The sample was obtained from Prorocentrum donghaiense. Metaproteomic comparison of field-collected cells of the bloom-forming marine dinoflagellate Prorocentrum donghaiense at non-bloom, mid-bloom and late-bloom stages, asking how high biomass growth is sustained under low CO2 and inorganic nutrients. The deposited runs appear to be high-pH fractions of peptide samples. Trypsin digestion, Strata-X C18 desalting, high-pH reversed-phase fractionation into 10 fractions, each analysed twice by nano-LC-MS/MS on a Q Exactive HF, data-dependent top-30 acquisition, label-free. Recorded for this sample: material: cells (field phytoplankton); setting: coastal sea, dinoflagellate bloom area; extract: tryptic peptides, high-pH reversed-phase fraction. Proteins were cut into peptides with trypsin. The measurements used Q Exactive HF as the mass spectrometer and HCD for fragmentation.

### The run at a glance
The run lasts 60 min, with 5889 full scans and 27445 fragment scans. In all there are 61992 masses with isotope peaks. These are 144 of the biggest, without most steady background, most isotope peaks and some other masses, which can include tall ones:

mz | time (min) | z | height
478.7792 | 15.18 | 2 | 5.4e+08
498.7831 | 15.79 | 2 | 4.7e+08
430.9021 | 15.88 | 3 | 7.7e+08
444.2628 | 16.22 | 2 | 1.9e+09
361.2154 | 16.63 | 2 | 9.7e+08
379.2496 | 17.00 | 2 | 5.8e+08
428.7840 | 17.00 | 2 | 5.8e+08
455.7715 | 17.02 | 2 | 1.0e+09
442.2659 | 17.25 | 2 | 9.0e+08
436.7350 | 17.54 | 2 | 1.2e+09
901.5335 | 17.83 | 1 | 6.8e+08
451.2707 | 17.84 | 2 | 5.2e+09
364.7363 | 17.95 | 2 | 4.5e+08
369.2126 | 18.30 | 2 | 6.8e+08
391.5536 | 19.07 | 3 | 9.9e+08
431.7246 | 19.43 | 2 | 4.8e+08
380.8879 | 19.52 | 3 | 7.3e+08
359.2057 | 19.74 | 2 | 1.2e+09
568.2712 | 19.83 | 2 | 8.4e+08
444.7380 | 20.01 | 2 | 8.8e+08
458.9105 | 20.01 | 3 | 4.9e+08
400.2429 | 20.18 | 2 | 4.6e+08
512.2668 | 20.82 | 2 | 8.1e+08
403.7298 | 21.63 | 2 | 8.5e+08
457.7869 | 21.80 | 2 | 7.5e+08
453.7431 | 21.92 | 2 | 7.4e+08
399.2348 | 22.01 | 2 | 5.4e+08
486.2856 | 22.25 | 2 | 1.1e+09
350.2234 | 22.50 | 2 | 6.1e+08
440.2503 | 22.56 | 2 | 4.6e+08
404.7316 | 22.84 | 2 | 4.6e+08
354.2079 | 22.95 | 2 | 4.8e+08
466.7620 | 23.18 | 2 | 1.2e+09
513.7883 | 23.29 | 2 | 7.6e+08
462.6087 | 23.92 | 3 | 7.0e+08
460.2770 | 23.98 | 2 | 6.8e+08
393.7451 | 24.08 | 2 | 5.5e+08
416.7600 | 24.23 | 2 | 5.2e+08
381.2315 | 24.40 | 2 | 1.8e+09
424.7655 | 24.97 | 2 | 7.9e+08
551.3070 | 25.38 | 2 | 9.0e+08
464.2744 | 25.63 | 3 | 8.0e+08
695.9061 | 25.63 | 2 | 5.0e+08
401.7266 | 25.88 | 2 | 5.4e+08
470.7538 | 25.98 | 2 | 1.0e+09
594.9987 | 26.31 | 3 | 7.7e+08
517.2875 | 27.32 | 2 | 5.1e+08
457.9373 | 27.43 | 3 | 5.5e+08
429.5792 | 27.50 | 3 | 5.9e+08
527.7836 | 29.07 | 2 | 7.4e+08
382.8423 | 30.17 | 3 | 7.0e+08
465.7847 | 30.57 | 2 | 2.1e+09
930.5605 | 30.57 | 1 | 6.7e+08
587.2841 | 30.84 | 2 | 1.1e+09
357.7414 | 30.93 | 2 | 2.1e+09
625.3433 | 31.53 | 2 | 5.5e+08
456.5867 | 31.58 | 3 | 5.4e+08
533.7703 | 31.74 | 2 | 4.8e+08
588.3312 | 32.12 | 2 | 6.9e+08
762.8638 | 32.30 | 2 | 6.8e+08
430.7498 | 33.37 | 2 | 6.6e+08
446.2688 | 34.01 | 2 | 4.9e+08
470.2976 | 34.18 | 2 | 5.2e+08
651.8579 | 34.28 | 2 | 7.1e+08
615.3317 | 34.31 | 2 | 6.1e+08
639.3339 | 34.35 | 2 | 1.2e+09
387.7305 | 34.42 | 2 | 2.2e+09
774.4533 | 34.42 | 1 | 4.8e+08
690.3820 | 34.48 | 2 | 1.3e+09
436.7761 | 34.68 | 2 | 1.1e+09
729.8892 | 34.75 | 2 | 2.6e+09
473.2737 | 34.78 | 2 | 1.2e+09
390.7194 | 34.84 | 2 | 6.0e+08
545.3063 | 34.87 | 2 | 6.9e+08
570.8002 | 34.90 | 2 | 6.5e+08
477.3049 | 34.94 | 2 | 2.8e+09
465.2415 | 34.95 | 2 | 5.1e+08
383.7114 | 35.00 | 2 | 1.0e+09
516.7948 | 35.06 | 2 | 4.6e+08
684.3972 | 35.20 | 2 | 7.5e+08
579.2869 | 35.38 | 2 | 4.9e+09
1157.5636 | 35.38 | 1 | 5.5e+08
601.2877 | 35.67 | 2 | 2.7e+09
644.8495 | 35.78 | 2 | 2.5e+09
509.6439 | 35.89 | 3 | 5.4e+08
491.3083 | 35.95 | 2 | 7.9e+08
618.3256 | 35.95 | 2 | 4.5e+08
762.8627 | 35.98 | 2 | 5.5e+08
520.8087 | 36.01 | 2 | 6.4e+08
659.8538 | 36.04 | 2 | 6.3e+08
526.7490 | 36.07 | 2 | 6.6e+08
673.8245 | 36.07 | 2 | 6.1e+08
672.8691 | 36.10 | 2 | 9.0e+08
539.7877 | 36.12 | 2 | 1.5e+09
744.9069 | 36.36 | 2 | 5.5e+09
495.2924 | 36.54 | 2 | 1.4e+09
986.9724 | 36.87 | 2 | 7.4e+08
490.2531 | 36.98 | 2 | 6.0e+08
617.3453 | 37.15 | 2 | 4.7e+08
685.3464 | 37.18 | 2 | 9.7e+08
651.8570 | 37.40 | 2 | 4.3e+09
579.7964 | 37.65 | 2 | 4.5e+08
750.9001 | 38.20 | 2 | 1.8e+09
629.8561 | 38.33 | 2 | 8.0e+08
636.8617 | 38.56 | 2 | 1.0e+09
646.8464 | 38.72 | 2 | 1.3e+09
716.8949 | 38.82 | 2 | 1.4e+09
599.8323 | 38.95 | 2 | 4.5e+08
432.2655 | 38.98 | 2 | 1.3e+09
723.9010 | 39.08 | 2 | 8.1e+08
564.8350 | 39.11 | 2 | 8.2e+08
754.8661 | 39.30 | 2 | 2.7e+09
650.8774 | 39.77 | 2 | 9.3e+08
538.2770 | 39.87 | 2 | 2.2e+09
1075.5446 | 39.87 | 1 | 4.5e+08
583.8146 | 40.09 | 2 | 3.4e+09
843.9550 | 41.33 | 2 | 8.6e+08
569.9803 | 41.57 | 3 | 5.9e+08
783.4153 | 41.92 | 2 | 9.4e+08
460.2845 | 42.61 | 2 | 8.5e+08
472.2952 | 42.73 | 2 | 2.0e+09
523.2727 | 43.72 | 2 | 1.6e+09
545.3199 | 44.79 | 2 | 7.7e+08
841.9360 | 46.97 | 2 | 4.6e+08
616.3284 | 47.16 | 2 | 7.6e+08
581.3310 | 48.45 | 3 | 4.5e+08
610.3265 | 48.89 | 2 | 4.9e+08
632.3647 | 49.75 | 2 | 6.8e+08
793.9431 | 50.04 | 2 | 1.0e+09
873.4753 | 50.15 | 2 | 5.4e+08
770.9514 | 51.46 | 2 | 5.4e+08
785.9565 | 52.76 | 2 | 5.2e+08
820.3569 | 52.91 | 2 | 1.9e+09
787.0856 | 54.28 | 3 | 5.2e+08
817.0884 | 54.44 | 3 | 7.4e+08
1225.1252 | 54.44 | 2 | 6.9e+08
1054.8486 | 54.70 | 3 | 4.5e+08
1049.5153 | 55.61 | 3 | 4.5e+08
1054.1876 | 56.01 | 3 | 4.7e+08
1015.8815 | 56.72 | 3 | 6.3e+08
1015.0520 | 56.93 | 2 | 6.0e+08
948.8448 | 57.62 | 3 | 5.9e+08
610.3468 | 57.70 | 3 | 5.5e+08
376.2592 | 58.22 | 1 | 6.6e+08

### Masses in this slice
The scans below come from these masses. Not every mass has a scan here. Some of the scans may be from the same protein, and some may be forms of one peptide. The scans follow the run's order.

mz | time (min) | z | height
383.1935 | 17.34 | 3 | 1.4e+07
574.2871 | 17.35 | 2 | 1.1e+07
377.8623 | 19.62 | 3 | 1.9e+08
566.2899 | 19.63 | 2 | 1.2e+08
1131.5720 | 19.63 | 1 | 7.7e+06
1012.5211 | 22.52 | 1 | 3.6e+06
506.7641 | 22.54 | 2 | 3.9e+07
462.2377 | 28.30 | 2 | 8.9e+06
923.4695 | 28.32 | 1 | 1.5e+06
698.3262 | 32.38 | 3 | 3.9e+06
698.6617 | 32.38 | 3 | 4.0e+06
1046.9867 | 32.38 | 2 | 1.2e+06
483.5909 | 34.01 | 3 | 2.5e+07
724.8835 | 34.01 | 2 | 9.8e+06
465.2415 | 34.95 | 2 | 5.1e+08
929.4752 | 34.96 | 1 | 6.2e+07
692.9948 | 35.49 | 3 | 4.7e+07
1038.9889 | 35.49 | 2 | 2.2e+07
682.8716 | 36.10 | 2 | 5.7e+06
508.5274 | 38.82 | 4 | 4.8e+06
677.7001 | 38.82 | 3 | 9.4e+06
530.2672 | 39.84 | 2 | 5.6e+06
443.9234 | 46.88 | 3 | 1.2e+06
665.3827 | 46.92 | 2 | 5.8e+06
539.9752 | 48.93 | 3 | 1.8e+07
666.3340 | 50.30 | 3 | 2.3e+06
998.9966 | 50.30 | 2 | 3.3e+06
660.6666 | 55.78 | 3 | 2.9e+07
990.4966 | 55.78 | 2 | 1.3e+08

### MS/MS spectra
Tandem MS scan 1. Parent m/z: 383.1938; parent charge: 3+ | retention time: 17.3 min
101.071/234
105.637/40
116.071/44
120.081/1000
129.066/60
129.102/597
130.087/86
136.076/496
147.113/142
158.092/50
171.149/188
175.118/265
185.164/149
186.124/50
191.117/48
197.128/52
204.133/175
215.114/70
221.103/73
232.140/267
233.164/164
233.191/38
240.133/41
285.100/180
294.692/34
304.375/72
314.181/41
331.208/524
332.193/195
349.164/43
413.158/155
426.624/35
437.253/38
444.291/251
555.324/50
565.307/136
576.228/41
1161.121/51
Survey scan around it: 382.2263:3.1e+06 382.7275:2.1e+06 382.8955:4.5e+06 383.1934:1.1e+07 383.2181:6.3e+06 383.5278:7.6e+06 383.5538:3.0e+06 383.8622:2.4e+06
Marked peaks:
y1 +R 175.118
y2 +G 232.140
y3 +V 331.208
y4 +I 444.291
b2 +M[Oxidation]H 285.100
b3 +Q 413.158
y1-NH3 158.092
y2-NH3 215.114
y3-NH3 314.181
y5-NH3 555.324
b2-CH4SO 221.103
Imm-Q 101.071
Imm-Y 136.076
Candidate: M[Oxidation]HQYQIVGR
Certainty: 99%
Source protein: 60S ribosomal protein L18a (PCOR1329_LOCUS72037, A0ABN9X3V5, Prorocentrum cordatum)

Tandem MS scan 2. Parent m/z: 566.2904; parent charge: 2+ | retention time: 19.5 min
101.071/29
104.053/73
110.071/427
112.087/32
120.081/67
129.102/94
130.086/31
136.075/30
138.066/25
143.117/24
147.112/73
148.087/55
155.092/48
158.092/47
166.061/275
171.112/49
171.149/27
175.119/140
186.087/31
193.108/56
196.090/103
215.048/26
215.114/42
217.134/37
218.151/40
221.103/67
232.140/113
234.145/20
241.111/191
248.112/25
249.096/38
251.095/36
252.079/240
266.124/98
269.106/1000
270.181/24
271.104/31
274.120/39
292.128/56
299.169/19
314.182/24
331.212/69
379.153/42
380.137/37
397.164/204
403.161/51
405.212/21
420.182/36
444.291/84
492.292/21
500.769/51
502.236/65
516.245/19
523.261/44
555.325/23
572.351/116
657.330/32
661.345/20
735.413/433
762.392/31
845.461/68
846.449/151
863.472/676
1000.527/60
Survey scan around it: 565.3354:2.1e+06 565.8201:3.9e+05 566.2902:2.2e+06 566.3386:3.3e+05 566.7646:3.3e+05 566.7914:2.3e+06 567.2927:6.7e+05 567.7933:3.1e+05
Relative to scan 1, this peptide measures about 15.99 Da lighter. Shared peaks include that scan's y1, y2 and y4. Shifted by that mass: scan 1's b2 to 269.106, b3 to 397.164.
Marked peaks:
y1 +R 175.119
y2 +G 232.140
y4 +IV 444.291
y5 +Q 572.351
y6 +Y 735.413
y7 +Q 863.472
y8 +H 1000.527
y8^2 500.769
b2 +MH 269.106
b3 +Q 397.164
y1-NH3 158.092
y2-NH3 215.114
y3-NH3 314.182
y5-NH3 555.325
y7-NH3 846.449
b2-H2O 251.095
b3-H2O 379.153
b3-NH3 380.137
a2 241.111
internal HQ 266.124
internal IVG 270.181
internal QY 292.128
internal YQI 405.212
Imm-Q 101.071
Imm-M 104.053
Imm-H 110.071
Imm-R-NH3 112.087
Imm-Y 136.075
Candidate: MHQYQIVGR
Certainty: 99%
Source protein: 60S ribosomal protein L18a (PCOR1329_LOCUS72037, A0ABN9X3V5, Prorocentrum cordatum)

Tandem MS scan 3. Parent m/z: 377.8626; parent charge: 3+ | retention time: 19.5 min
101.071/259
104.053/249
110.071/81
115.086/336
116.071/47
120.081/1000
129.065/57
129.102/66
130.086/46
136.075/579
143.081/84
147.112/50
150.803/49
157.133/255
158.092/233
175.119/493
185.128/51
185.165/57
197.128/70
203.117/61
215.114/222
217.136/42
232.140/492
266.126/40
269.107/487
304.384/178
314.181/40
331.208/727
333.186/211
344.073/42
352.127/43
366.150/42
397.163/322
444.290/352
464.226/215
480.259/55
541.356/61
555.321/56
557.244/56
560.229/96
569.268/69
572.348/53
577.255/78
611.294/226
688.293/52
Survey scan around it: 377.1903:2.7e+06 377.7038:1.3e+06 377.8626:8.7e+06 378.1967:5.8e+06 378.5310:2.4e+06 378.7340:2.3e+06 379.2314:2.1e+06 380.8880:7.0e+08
Same neutral mass as scan 2, in a different charge state and at about the same time. The peaks in common include scan 2's b2, b3, y1, y2, y4 and y5.
Marked peaks:
y1 +R 175.119
y2 +G 232.140
y3 +V 331.208
y4 +I 444.290
y5 +Q 572.348
b2 +MH 269.107
b3 +Q 397.163
b4 +Y 560.229
b5 +Q 688.293
y1-NH3 158.092
y2-NH3 215.114
y3-NH3 314.181
y5-NH3 555.321
internal HQ 266.126
internal HQYQ 557.244
Imm-Q 101.071
Imm-M 104.053
Imm-H 110.071
Imm-Y 136.075
Candidate: MHQYQIVGR
Certainty: 99%
Source protein: 60S ribosomal protein L18a (PCOR1329_LOCUS72037, A0ABN9X3V5, Prorocentrum cordatum)

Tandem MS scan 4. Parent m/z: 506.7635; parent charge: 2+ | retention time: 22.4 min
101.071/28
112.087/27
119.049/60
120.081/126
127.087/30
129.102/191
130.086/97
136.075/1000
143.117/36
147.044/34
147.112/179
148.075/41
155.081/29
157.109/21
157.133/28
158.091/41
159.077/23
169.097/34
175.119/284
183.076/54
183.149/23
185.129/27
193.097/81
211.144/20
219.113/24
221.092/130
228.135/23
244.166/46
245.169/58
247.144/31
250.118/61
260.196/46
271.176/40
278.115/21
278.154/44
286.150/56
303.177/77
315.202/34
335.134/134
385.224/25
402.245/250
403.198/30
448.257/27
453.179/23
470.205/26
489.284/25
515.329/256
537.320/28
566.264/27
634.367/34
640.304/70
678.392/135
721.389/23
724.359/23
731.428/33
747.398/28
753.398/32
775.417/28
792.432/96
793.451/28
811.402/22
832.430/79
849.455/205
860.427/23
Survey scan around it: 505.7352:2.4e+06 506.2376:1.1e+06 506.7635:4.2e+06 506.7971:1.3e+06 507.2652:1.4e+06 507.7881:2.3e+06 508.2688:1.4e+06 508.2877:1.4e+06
Marked peaks:
y1 +R 175.119
y2 +Q 303.177
y3 +V 402.245
y4 +I 515.329
y5 +Y 678.392
y6 +N 792.432
y7 +G 849.455
b2 +YG 221.092
b3 +N 335.134
y1-H2O 157.109
y1-NH3 158.091
y2-NH3 286.150
y7-NH3 832.430
a2 193.097
internal VQ 228.135
internal NY-CO 250.118
internal NY 278.115
Imm-Q 101.071
Imm-R-NH3 112.087
Imm-Y 136.075
Candidate: YGNYIVQR
Certainty: 99%
Source protein: PUM-HD domain-containing protein (PCOR1329_LOCUS42834, A0ABN9TVW7, Prorocentrum cordatum)

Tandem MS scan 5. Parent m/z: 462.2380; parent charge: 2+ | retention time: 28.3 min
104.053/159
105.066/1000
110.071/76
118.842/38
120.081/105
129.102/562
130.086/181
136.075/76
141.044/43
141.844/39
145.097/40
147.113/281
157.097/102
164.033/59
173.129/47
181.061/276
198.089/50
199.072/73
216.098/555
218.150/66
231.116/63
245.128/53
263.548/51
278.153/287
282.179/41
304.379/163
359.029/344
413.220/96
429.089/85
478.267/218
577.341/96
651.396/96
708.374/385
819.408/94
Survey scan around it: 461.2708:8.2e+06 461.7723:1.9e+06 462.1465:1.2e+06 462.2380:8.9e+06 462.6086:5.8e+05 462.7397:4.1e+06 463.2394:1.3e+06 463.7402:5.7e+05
Marked peaks:
y1 +K 147.113
y2 +M 278.153
y4 +SL 478.267
y5 +V 577.341
y6 +M 708.374
b2 +SQ 216.098
y1-H2O 129.102
y1-NH3 130.086
y7-NH3 819.408
b2-H2O 198.089
b2-NH3 199.072
internal MV 231.116
Imm-M 104.053
Candidate: SQMVSLMK
Certainty: 99%
Source protein: Ribosome biogenesis protein NOP53 (PCOR1329_LOCUS45352, A0ABN9U5A2, Prorocentrum cordatum)

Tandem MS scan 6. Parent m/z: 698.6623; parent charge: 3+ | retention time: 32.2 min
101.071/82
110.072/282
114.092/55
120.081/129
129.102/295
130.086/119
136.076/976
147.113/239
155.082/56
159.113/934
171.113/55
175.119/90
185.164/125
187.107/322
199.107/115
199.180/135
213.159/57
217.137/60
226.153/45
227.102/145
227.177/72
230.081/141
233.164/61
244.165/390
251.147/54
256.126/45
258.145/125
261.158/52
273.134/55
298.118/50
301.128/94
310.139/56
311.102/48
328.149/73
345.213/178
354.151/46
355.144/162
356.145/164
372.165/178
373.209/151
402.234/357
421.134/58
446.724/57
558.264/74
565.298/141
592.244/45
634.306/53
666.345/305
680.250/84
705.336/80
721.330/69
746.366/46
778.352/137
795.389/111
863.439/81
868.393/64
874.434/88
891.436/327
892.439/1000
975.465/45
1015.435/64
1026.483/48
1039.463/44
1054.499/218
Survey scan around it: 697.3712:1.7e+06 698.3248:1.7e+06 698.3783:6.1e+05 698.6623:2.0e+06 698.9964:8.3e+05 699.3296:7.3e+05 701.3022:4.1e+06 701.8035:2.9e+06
Marked peaks:
y1 +K 147.113
y3 +PT 345.213
y4 +G 402.234
y5 +Y 565.298
y6 +T 666.345
y7 +E 795.389
y8 +P 892.439
y8^2 446.724
b2 +SV 187.107
b3 +A 258.145
b5 +YH 558.264
b6 +Y 721.330
b7 +G 778.352
b8 +L 891.436
b9 +Y 1054.499
y1-H2O 129.102
y1-NH3 130.086
y8-H2O 874.434
a2 159.113
a8 863.439
internal GP 155.082
internal VA 171.113
internal PT 199.107
internal PE 227.102
internal YH-CO 273.134
internal YH 301.128
internal PET-H2O 310.139
internal PET 328.149
internal AYH 372.165
Imm-H 110.072
Imm-Y 136.076
Candidate: SVAYHYGLYM[Oxidation]PETYGPTK with an M+1 precursor
Certainty: 98%
Source protein: Uncharacterized protein (PCOR1329_LOCUS72574, A0ABN9X1I9, Prorocentrum cordatum)

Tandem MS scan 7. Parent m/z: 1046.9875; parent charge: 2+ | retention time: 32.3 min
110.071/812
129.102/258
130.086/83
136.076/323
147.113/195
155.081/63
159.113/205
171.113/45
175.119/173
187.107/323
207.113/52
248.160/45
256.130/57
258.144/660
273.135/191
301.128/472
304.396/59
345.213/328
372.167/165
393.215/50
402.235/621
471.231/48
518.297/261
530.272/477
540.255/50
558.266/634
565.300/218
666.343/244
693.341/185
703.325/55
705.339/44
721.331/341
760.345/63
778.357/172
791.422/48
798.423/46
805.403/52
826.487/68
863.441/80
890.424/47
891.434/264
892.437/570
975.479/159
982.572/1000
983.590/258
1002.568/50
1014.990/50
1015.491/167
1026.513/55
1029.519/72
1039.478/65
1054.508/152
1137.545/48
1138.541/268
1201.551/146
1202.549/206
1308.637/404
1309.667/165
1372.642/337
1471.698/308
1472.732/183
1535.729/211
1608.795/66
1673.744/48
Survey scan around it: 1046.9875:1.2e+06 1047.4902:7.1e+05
Marked peaks:
y1 +K 147.113
y2 +T 248.160
y3 +P 345.213
y4 +G 402.235
y5 +Y 565.300
y6 +T 666.343
y8 +PE 892.437
y9 +M[Oxidation] 1039.478
y10 +Y 1202.549
y12 +GL 1372.642
y13 +Y 1535.729
b2 +SV 187.107
b3 +A 258.144
b5 +YH 558.266
b6 +Y 721.331
b7 +G 778.357
b8 +L 891.434
b9 +Y 1054.508
b10 +M[Oxidation] 1201.551
y1-H2O 129.102
y1-NH3 130.086
y9-CH4SO 975.479
y10-CH4SO 1138.541
b5-H2O 540.255
b6-H2O 703.325
b7-H2O 760.345
b14-H2O 1673.744
a2 159.113
a5 530.272
a8 863.441
parent-CH4SO^2 1014.990
internal GP 155.081
internal VA 171.113
internal GPT 256.130
internal YH-CO 273.135
internal YH 301.128
internal AYH 372.167
Imm-H 110.071
Imm-Y 136.076
Candidate: SVAYHYGLYM[Oxidation]PETYGPTK
Certainty: 99%
Source protein: Uncharacterized protein (PCOR1329_LOCUS72574, A0ABN9X1I9, Prorocentrum cordatum)

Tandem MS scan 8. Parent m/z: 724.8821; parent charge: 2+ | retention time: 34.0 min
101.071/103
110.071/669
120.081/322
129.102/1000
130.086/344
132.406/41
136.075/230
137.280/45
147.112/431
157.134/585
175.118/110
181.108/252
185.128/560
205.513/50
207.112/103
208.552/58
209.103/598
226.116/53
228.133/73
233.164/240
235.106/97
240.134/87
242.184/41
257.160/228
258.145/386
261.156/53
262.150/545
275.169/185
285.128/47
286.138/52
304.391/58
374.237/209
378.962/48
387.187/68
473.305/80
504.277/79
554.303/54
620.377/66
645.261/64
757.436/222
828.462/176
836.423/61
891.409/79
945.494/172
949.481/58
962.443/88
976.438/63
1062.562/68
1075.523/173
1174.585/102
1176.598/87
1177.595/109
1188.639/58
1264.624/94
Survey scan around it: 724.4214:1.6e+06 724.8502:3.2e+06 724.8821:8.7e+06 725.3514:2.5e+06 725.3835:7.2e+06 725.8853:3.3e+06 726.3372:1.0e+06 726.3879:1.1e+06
Marked peaks:
y1 +K 147.112
y2 +Q 275.169
y3 +V 374.237
y4 +V 473.305
y5 +F 620.377
y6 +H 757.436
y7 +A 828.462
y9 +SF 1062.562
y10 +D 1177.595
y11 +S 1264.624
b2 +LA 185.128
b4 +SD 387.187
b9 976.438
b10 +V 1075.523
b11 +V 1174.585
y1-H2O 129.102
y1-NH3 130.086
y2-H2O 257.160
y2-NH3 258.145
a2 157.134
internal AH-CO 181.108
internal SF-CO 207.112
internal AH 209.103
internal VQ 228.133
internal SF 235.106
Imm-Q 101.071
Imm-H 110.071
Imm-F 120.081
Candidate: LASDSFAHFVVQK
Certainty: 99%
Source protein: PUM-HD domain-containing protein (PCOR1329_LOCUS42834, A0ABN9TVW7, Prorocentrum cordatum)

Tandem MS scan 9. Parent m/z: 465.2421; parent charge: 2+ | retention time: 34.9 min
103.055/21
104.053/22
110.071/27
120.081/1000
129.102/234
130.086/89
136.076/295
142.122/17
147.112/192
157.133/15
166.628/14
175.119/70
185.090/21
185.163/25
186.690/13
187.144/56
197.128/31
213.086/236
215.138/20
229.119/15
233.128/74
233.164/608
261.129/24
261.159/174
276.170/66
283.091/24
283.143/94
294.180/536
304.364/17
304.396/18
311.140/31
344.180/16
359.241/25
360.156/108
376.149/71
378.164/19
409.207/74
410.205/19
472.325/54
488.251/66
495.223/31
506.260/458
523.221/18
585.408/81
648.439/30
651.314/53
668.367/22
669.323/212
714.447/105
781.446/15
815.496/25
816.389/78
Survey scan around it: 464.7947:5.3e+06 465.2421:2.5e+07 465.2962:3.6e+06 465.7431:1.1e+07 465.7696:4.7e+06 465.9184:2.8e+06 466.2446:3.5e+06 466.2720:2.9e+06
Marked peaks:
y1 +K 147.112
y2 +F 294.180
y3 +D 409.207
y4 +P 506.260
y5 +Y 669.323
y6 +F 816.389
b2 +IF 261.159
y1-H2O 129.102
y1-NH3 130.086
y2-H2O 276.170
y4-H2O 488.251
y5-H2O 651.314
a2 233.164
internal PD-CO 185.090
internal PD 213.086
internal FY-CO 283.143
internal FY 311.140
internal PDF 360.156
internal YPD 376.149
Imm-F 120.081
Imm-Y 136.076
Candidate: IFYPDFK
Certainty: 99%
Source protein: Uncharacterized protein (PCOR1329_LOCUS72574, A0ABN9X1I9, Prorocentrum cordatum)

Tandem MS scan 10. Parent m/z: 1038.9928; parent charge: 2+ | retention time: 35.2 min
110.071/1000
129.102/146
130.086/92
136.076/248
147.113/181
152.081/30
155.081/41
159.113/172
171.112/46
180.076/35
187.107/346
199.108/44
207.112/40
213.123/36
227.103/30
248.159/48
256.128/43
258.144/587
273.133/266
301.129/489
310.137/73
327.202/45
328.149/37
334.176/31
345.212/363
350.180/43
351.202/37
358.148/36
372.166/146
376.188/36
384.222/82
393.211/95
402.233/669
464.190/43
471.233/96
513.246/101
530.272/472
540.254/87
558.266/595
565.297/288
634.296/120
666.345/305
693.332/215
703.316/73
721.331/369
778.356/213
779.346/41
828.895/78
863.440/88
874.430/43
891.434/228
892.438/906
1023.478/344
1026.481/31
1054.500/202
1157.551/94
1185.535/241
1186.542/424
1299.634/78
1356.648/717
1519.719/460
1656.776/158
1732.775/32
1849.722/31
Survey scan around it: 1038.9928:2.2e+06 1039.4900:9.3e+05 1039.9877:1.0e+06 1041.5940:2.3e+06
Compared with scan 7, this peptide measures about 15.99 Da lighter. Shared peaks include scan 7's b9, y1, y2, y3, y4, y5, y6 and y8. Moved by the same mass: scan 7's b10 to 1185.535, y9 to 1023.478, y10 to 1186.542, y12 to 1356.648, y13 to 1519.719.
Marked peaks:
y1 +K 147.113
y2 +T 248.159
y3 +P 345.212
y4 +G 402.233
y5 +Y 565.297
y6 +T 666.345
y8 +PE 892.438
y9 +M 1023.478
y10 +Y 1186.542
y11 +L 1299.634
y12 +G 1356.648
y13 +Y 1519.719
y14 +H 1656.776
y14^2 828.895
b2 +SV 187.107
b3 +A 258.144
b5 +YH 558.266
b6 +Y 721.331
b7 +G 778.356
b8 +L 891.434
b9 +Y 1054.500
b10 +M 1185.535
b15 1732.775
y1-H2O 129.102
y1-NH3 130.086
y3-H2O 327.202
y4-H2O 384.222
y8-H2O 874.430
b5-H2O 540.254
b6-H2O 703.316
a2 159.113
a5 530.272
a6 693.332
a8 863.440
internal GP 155.081
internal VA 171.112
internal PT 199.108
internal PE 227.103
internal GPT 256.128
internal YH-CO 273.133
internal YH 301.129
internal PET-H2O 310.137
internal PET 328.149
internal VAY 334.176
internal HYG 358.148
internal AYH 372.166
internal YHY 464.190
internal VAYH 471.233
Imm-H 110.071
Imm-Y 136.076
Candidate: SVAYHYGLYMPETYGPTK
Certainty: 99%
Source protein: Uncharacterized protein (PCOR1329_LOCUS72574, A0ABN9X1I9, Prorocentrum cordatum)

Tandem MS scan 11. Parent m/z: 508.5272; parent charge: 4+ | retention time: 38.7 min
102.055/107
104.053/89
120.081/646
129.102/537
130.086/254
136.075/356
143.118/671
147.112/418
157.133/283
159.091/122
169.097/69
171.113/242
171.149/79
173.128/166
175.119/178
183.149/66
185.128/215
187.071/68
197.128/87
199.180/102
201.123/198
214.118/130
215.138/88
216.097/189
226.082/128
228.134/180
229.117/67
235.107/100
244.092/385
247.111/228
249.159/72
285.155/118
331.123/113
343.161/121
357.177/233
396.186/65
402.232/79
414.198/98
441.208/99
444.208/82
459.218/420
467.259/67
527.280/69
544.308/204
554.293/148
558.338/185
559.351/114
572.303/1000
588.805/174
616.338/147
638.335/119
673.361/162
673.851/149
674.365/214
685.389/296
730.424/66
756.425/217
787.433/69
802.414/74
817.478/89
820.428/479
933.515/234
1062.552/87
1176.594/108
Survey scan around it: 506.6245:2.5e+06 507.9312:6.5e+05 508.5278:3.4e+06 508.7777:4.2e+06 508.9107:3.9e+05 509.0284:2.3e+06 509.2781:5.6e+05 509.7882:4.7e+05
Marked peaks:
y1 +K 147.112
y4 +GPT 402.232
y5 +R 558.338
y6 +D 673.361
y7 +F 820.428
y8 +L 933.515
y8^2 467.259
y9 +E 1062.552
y10 +N 1176.594
y10^2 588.805
y11^2 +V 638.335
y12^2 +A 673.851
b5 459.218
b6 +L 572.303
b7 +L 685.389
b8 +A 756.425
y1-H2O 129.102
y1-NH3 130.086
y7-H2O 802.414
b5-H2O 441.208
b6-H2O 554.293
a6 544.308
internal AV-CO 143.118
internal LA-CO 157.133
internal AV 171.113
internal LA 185.128
internal GE 187.071
internal VN 214.118
internal NE-CO 216.097
internal NE-H2O 226.082
internal NE 244.092
internal AVN 285.155
internal SGGE 331.123
internal VNE 343.161
internal NEL 357.177
internal AVNE 414.198
Imm-E 102.055
Imm-F 120.081
Candidate: KSGGELLAVNELFDRGPTK
Certainty: 99%
Source protein: 60S ribosomal protein L18a (PCOR1329_LOCUS72037, A0ABN9X3V5, Prorocentrum cordatum)

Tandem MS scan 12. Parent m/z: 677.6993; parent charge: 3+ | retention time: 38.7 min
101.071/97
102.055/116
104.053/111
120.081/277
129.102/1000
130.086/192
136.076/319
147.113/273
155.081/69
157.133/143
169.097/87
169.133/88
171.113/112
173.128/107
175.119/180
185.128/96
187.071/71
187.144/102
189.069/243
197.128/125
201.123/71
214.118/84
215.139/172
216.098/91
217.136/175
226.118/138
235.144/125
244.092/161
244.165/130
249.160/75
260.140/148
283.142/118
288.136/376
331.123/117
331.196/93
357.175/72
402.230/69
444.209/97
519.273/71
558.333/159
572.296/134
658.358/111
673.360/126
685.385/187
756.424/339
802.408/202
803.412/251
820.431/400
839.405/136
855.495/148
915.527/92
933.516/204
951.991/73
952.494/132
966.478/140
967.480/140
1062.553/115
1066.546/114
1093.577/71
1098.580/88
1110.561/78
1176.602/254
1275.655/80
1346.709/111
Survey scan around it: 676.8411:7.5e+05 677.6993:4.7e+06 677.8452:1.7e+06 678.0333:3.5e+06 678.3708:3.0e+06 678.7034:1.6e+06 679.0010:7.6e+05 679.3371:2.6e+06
Same neutral mass as scan 11, in a different charge state and at about the same time. The peaks in common include that scan's y1, y4, y5, y6, y7, y8, y9 and y10.
Marked peaks:
y1 +K 147.113
y4 +GPT 402.230
y5 +R 558.333
y6 +D 673.360
y7 +F 820.431
y8 +L 933.516
y9 +E 1062.553
y10 +N 1176.602
y11 +V 1275.655
y12 +A 1346.709
y18^2 951.991
b6 572.296
b7 +L 685.385
b8 +A 756.424
b9 +V 855.495
b11 +NE 1098.580
y1-H2O 129.102
y1-NH3 130.086
y7-H2O 802.408
y7-NH3 803.412
b10-NH3 952.494
internal GGE 244.092
internal SGGE 331.123
internal NEL 357.175
Imm-E 102.055
Imm-F 120.081
Candidate: KSGGELLAVNELFDRGPTK
Certainty: 99%
Source protein: 60S ribosomal protein L18a (PCOR1329_LOCUS72037, A0ABN9X3V5, Prorocentrum cordatum)

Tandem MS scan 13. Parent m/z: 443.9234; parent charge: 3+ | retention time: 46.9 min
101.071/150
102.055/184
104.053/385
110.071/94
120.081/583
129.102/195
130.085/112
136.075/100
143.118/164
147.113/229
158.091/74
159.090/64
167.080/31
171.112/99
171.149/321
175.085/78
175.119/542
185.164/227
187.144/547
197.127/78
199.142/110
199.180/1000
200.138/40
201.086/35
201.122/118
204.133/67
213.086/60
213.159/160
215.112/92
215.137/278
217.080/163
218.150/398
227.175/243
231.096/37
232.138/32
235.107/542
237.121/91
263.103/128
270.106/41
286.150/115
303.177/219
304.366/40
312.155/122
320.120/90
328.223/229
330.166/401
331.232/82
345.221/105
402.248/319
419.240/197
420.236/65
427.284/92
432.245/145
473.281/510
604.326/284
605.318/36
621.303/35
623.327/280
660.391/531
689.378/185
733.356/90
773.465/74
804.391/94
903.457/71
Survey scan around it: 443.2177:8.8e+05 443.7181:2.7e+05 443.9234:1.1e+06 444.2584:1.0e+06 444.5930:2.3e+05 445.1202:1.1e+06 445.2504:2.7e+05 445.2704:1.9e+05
Marked peaks:
y1 +R 175.119
y2 +Q 303.177
y3 +V 402.248
y4 +A 473.281
y5 +M 604.326
y6 +E 733.356
y7 +A 804.391
y8 +V 903.457
b2 +TL 215.137
b3 +L 328.223
b4 +V 427.284
y1-NH3 158.091
y2-NH3 286.150
b2-H2O 197.127
a2 187.144
Imm-Q 101.071
Imm-E 102.055
Imm-M 104.053
Candidate: TLLVVAEMAVQR
Certainty: 99%
Source protein: Uncharacterized protein (PCOR1329_LOCUS35019, A0ABN9T2X0, Prorocentrum cordatum)

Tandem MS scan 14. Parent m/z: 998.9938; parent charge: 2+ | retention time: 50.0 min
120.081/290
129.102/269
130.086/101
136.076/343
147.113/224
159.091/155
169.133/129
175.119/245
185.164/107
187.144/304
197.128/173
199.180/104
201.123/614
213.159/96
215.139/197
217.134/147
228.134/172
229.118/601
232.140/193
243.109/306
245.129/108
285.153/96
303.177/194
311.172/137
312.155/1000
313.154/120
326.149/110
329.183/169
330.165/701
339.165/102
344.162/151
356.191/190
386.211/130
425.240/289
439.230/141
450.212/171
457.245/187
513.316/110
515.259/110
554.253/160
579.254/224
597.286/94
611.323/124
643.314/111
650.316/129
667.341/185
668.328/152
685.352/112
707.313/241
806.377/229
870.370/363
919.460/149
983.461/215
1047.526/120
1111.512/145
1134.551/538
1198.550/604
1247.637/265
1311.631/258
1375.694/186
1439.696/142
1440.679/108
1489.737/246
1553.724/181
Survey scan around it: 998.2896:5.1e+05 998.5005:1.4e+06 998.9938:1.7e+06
Marked peaks:
y1 +R 175.119
y2 +G 232.140
y3 +A 303.177
y4 +M[Oxidation] 450.212
y5 +E 579.254
y6 +Q 707.313
y7 +Y 870.370
y8 +L 983.461
y9 +Q 1111.512
y10 +S 1198.550
y11 +I 1311.631
y13 +GA 1439.696
y14 +N 1553.724
b2 +DI 229.118
b3 +T 330.165
b7 685.352
y4-CH4SO 386.211
y5-CH4SO 515.259
y6-CH4SO 643.314
y7-CH4SO 806.377
y8-CH4SO 919.460
y9-CH4SO 1047.526
y10-CH4SO 1134.551
y11-CH4SO 1247.637
y13-CH4SO 1375.694
y14-CH4SO 1489.737
b3-H2O 312.155
b4-H2O 425.240
b6-NH3 597.286
b7-H2O 667.341
b7-NH3 668.328
a2 201.123
internal IT-CO 187.144
internal IT-H2O 197.128
internal IT 215.139
internal IN 228.134
internal NGA 243.109
internal ING 285.153
internal TIN-H2O 311.172
internal TIN 329.183
internal INGA 356.191
Imm-Y 136.076
Candidate: DITINGAISQLYQEM[Oxidation]AGR with an M+1 precursor
Certainty: 99%
Source protein: 60S ribosomal protein L18a (PCOR1329_LOCUS72037, A0ABN9X3V5, Prorocentrum cordatum)

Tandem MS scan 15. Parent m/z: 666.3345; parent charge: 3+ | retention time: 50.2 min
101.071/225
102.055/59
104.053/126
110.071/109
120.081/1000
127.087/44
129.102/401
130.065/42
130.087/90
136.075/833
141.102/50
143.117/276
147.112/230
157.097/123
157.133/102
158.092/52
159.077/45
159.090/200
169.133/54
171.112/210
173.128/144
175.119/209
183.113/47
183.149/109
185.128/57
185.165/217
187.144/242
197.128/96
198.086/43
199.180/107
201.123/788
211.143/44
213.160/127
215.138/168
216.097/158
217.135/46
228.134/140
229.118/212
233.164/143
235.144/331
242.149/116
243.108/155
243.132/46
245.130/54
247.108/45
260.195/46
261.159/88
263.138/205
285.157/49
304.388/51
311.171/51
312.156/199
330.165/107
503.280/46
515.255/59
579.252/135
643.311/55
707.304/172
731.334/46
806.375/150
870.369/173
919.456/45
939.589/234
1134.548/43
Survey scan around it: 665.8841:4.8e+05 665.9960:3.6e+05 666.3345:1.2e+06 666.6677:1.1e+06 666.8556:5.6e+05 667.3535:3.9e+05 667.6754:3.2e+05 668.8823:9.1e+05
Marked peaks:
y1 +R 175.119
y5 579.252
y6 +Q 707.304
y7 +Y 870.369
b2 +DI 229.118
b3 +T 330.165
y1-NH3 158.092
y5-CH4SO 515.255
y6-CH4SO 643.311
y7-CH4SO 806.375
y8-CH4SO 919.456
y10-CH4SO 1134.548
b3-H2O 312.156
a2 201.123
internal GAI 242.149
internal NGA 243.108
internal ING 285.157
Imm-Q 101.071
Imm-E 102.055
Imm-M 104.053
Imm-Y 136.075
Candidate: DITINGAISQLYQEM[Oxidation]AGR with an M+1 precursor
Certainty: 80%
Source protein: 60S ribosomal protein L18a (PCOR1329_LOCUS72037, A0ABN9X3V5, Prorocentrum cordatum), if the peptide is right

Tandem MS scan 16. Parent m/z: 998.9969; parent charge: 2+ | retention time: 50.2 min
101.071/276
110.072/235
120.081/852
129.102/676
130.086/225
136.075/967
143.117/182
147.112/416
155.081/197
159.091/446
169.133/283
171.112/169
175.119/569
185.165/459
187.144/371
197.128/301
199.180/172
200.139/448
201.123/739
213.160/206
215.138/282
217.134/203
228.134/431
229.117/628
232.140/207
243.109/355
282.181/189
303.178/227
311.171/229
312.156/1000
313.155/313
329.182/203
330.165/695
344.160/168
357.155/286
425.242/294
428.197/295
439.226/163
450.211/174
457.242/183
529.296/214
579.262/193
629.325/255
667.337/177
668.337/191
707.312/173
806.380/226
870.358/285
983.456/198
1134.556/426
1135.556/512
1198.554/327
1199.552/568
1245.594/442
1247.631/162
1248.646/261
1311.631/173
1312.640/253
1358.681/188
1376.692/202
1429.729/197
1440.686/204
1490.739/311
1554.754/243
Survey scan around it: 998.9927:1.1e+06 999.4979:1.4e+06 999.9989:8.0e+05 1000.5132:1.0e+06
Marked peaks:
y1 +R 175.119
y2 +G 232.140
y3 +A 303.178
y4 +M[Oxidation] 450.211
y5 +E 579.262
y6 +Q 707.312
y8 +LY 983.456
y10 +SQ 1198.554
y11 +I 1311.631
b2 +DI 229.117
b3 +T 330.165
y7-CH4SO 806.380
y10-CH4SO 1134.556
y11-CH4SO 1247.631
b3-H2O 312.156
b4-H2O 425.242
b7-H2O 667.337
a2 201.123
internal NGA 243.109
internal TIN-H2O 311.171
internal TIN 329.182
Imm-Q 101.071
Imm-Y 136.075
b7-H2O+i 668.337
y10-CH4SO+i 1135.556
y10+i 1199.552
y11+i 1312.640
Candidate: DITINGAISQLYQEM[Oxidation]AGR with an M+1 precursor
Certainty: 99%
Source protein: 60S ribosomal protein L18a (PCOR1329_LOCUS72037, A0ABN9X3V5, Prorocentrum cordatum)

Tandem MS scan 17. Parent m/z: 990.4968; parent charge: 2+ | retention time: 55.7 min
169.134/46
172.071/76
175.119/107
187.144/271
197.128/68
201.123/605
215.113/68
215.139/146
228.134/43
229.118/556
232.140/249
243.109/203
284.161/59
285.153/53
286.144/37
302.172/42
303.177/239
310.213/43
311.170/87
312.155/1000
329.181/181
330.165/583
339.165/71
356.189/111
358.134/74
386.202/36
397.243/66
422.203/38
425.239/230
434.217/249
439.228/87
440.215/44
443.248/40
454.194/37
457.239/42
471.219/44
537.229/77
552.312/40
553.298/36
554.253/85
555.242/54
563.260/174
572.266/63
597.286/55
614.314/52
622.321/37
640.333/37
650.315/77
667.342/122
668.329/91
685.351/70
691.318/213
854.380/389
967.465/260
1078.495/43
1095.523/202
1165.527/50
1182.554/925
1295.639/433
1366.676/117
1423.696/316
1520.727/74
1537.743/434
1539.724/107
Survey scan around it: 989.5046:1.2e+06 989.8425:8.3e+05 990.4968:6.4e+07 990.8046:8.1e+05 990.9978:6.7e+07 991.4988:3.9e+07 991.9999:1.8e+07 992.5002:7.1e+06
Marked peaks:
y1 +R 175.119
y2 +G 232.140
y3 +A 303.177
y4 +M 434.217
y5 +E 563.260
y6 +Q 691.318
y7 +Y 854.380
y8 +L 967.465
y9 +Q 1095.523
y10 +S 1182.554
y11 +I 1295.639
y12 +A 1366.676
y13 +G 1423.696
y14 +N 1537.743
b2 +DI 229.118
b3 +T 330.165
b4 +I 443.248
b6 +NG 614.314
b7 +A 685.351
y2-NH3 215.113
y9-NH3 1078.495
y10-NH3 1165.527
b3-H2O 312.155
b4-H2O 425.239
b6-NH3 597.286
b7-H2O 667.342
b7-NH3 668.329
a2 201.123
a3 302.172
internal NG 172.071
internal IT-CO 187.144
internal IT-H2O 197.128
internal IT 215.139
internal IN 228.134
internal NGA 243.109
internal ING 285.153
internal TIN-H2O 311.170
internal TIN 329.181
internal INGA 356.189
internal TING 386.202
Candidate: DITINGAISQLYQEMAGR
Certainty: 99%
Source protein: 60S ribosomal protein L18a (PCOR1329_LOCUS72037, A0ABN9X3V5, Prorocentrum cordatum)

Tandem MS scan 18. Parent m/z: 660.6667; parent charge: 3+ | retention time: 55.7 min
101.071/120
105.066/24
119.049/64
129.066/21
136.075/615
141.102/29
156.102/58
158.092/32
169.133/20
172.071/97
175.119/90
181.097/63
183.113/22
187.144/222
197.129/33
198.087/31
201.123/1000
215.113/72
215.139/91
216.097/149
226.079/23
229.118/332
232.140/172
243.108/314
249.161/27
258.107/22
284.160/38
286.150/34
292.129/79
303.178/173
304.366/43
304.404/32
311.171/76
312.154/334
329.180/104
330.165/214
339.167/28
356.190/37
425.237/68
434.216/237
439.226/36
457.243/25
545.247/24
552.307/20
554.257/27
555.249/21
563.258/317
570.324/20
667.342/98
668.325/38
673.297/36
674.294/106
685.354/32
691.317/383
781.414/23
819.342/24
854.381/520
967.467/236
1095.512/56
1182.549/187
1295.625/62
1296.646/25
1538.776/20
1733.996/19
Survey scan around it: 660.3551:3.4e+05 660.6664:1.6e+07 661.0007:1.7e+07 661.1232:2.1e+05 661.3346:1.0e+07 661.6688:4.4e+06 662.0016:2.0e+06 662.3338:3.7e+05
The same neutral mass as scan 17, at another charge and at about the same time. Recurring here: scan 17's y4, y5, y6, y7, y8, y9, y10 and y11.
Marked peaks:
y1 +R 175.119
y2 +G 232.140
y3 +A 303.178
y4 +M 434.216
y5 +E 563.258
y6 +Q 691.317
y7 +Y 854.381
y8 +L 967.467
y9 +Q 1095.512
y10 +S 1182.549
y11 +I 1295.625
b2 +DI 229.118
b3 +T 330.165
b7 685.354
y1-NH3 158.092
y2-NH3 215.113
y3-NH3 286.150
y5-H2O 545.247
y6-NH3 674.294
b3-H2O 312.154
b4-H2O 425.237
b7-H2O 667.342
b7-NH3 668.325
b8-NH3 781.414
a2 201.123
internal GA 129.066
internal NG 172.071
internal IT-CO 187.144
internal IT-H2O 197.129
internal SQ-H2O 198.087
internal IT 215.139
internal SQ 216.097
internal NGA 243.108
internal QE 258.107
internal YQ 292.129
internal TIN-H2O 311.171
internal TIN 329.180
internal INGA 356.190
Imm-Q 101.071
Imm-Y 136.075
Candidate: DITINGAISQLYQEMAGR
Certainty: 99%
Source protein: 60S ribosomal protein L18a (PCOR1329_LOCUS72037, A0ABN9X3V5, Prorocentrum cordatum)

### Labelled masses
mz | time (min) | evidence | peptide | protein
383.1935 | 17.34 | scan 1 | M[Oxidation]HQYQIVGR | 60S ribosomal protein L18a (A0ABN9X3V5)
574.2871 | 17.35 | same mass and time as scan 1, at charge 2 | M[Oxidation]HQYQIVGR | 60S ribosomal protein L18a (A0ABN9X3V5)
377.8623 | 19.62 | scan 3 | MHQYQIVGR | 60S ribosomal protein L18a (A0ABN9X3V5)
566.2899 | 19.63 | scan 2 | MHQYQIVGR | 60S ribosomal protein L18a (A0ABN9X3V5)
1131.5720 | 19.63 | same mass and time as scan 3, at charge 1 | MHQYQIVGR | 60S ribosomal protein L18a (A0ABN9X3V5)
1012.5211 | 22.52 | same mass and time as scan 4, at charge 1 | YGNYIVQR | PUM-HD domain-containing protein (A0ABN9TVW7)
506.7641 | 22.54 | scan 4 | YGNYIVQR | PUM-HD domain-containing protein (A0ABN9TVW7)
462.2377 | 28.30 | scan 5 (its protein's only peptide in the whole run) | SQMVSLMK | Ribosome biogenesis protein NOP53 (A0ABN9U5A2) (rests on one peptide)
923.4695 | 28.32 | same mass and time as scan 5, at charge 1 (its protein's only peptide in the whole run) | SQMVSLMK | Ribosome biogenesis protein NOP53 (A0ABN9U5A2) (rests on one peptide)
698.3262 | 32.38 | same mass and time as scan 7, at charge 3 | SVAYHYGLYM[Oxidation]PETYGPTK | Uncharacterized protein (A0ABN9X1I9)
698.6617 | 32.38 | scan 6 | SVAYHYGLYM[Oxidation]PETYGPTK with an M+1 precursor | Uncharacterized protein (A0ABN9X1I9)
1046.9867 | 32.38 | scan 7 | SVAYHYGLYM[Oxidation]PETYGPTK | Uncharacterized protein (A0ABN9X1I9)
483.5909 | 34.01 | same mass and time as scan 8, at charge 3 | LASDSFAHFVVQK | PUM-HD domain-containing protein (A0ABN9TVW7)
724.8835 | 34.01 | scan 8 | LASDSFAHFVVQK | PUM-HD domain-containing protein (A0ABN9TVW7)
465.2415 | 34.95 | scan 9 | IFYPDFK | Uncharacterized protein (A0ABN9X1I9)
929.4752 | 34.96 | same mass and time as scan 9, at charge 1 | IFYPDFK | Uncharacterized protein (A0ABN9X1I9)
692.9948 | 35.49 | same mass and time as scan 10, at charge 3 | SVAYHYGLYMPETYGPTK | Uncharacterized protein (A0ABN9X1I9)
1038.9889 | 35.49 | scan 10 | SVAYHYGLYMPETYGPTK | Uncharacterized protein (A0ABN9X1I9)
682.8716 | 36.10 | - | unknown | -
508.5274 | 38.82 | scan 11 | KSGGELLAVNELFDRGPTK | 60S ribosomal protein L18a (A0ABN9X3V5)
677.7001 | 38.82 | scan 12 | KSGGELLAVNELFDRGPTK | 60S ribosomal protein L18a (A0ABN9X3V5)
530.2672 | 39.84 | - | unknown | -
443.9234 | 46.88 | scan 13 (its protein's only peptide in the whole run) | TLLVVAEMAVQR | Uncharacterized protein (A0ABN9T2X0) (rests on one peptide)
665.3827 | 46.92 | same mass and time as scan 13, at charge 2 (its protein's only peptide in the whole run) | TLLVVAEMAVQR | Uncharacterized protein (A0ABN9T2X0) (rests on one peptide)
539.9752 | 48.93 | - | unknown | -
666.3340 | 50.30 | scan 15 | DITINGAISQLYQEM[Oxidation]AGR with an M+1 precursor (uncertain) | 60S ribosomal protein L18a (A0ABN9X3V5), if the peptide is right
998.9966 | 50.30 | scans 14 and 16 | DITINGAISQLYQEM[Oxidation]AGR with an M+1 precursor | 60S ribosomal protein L18a (A0ABN9X3V5)
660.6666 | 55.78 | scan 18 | DITINGAISQLYQEMAGR | 60S ribosomal protein L18a (A0ABN9X3V5)
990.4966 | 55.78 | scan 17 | DITINGAISQLYQEMAGR | 60S ribosomal protein L18a (A0ABN9X3V5)

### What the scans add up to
- Scans 1, 2, 3, 11, 12, 14, 16, 17 and 18: 3 peptides of 60S ribosomal protein L18a (PCOR1329_LOCUS72037, A0ABN9X3V5, Prorocentrum cordatum). These scans cover residues 14-22, 63-81 and 106-123 of its 940 residues. Scan 15 may belong here too.
- Scans 4 and 8: 2 peptides of PUM-HD domain-containing protein (PCOR1329_LOCUS42834, A0ABN9TVW7, Prorocentrum cordatum). These scans cover residues 269-281 and 503-510 of its 563 residues.
- Scans 6, 7, 9 and 10: 2 peptides of Uncharacterized protein (PCOR1329_LOCUS72574, A0ABN9X1I9, Prorocentrum cordatum). These scans cover residues 66-83 and 171-177 of its 179 residues.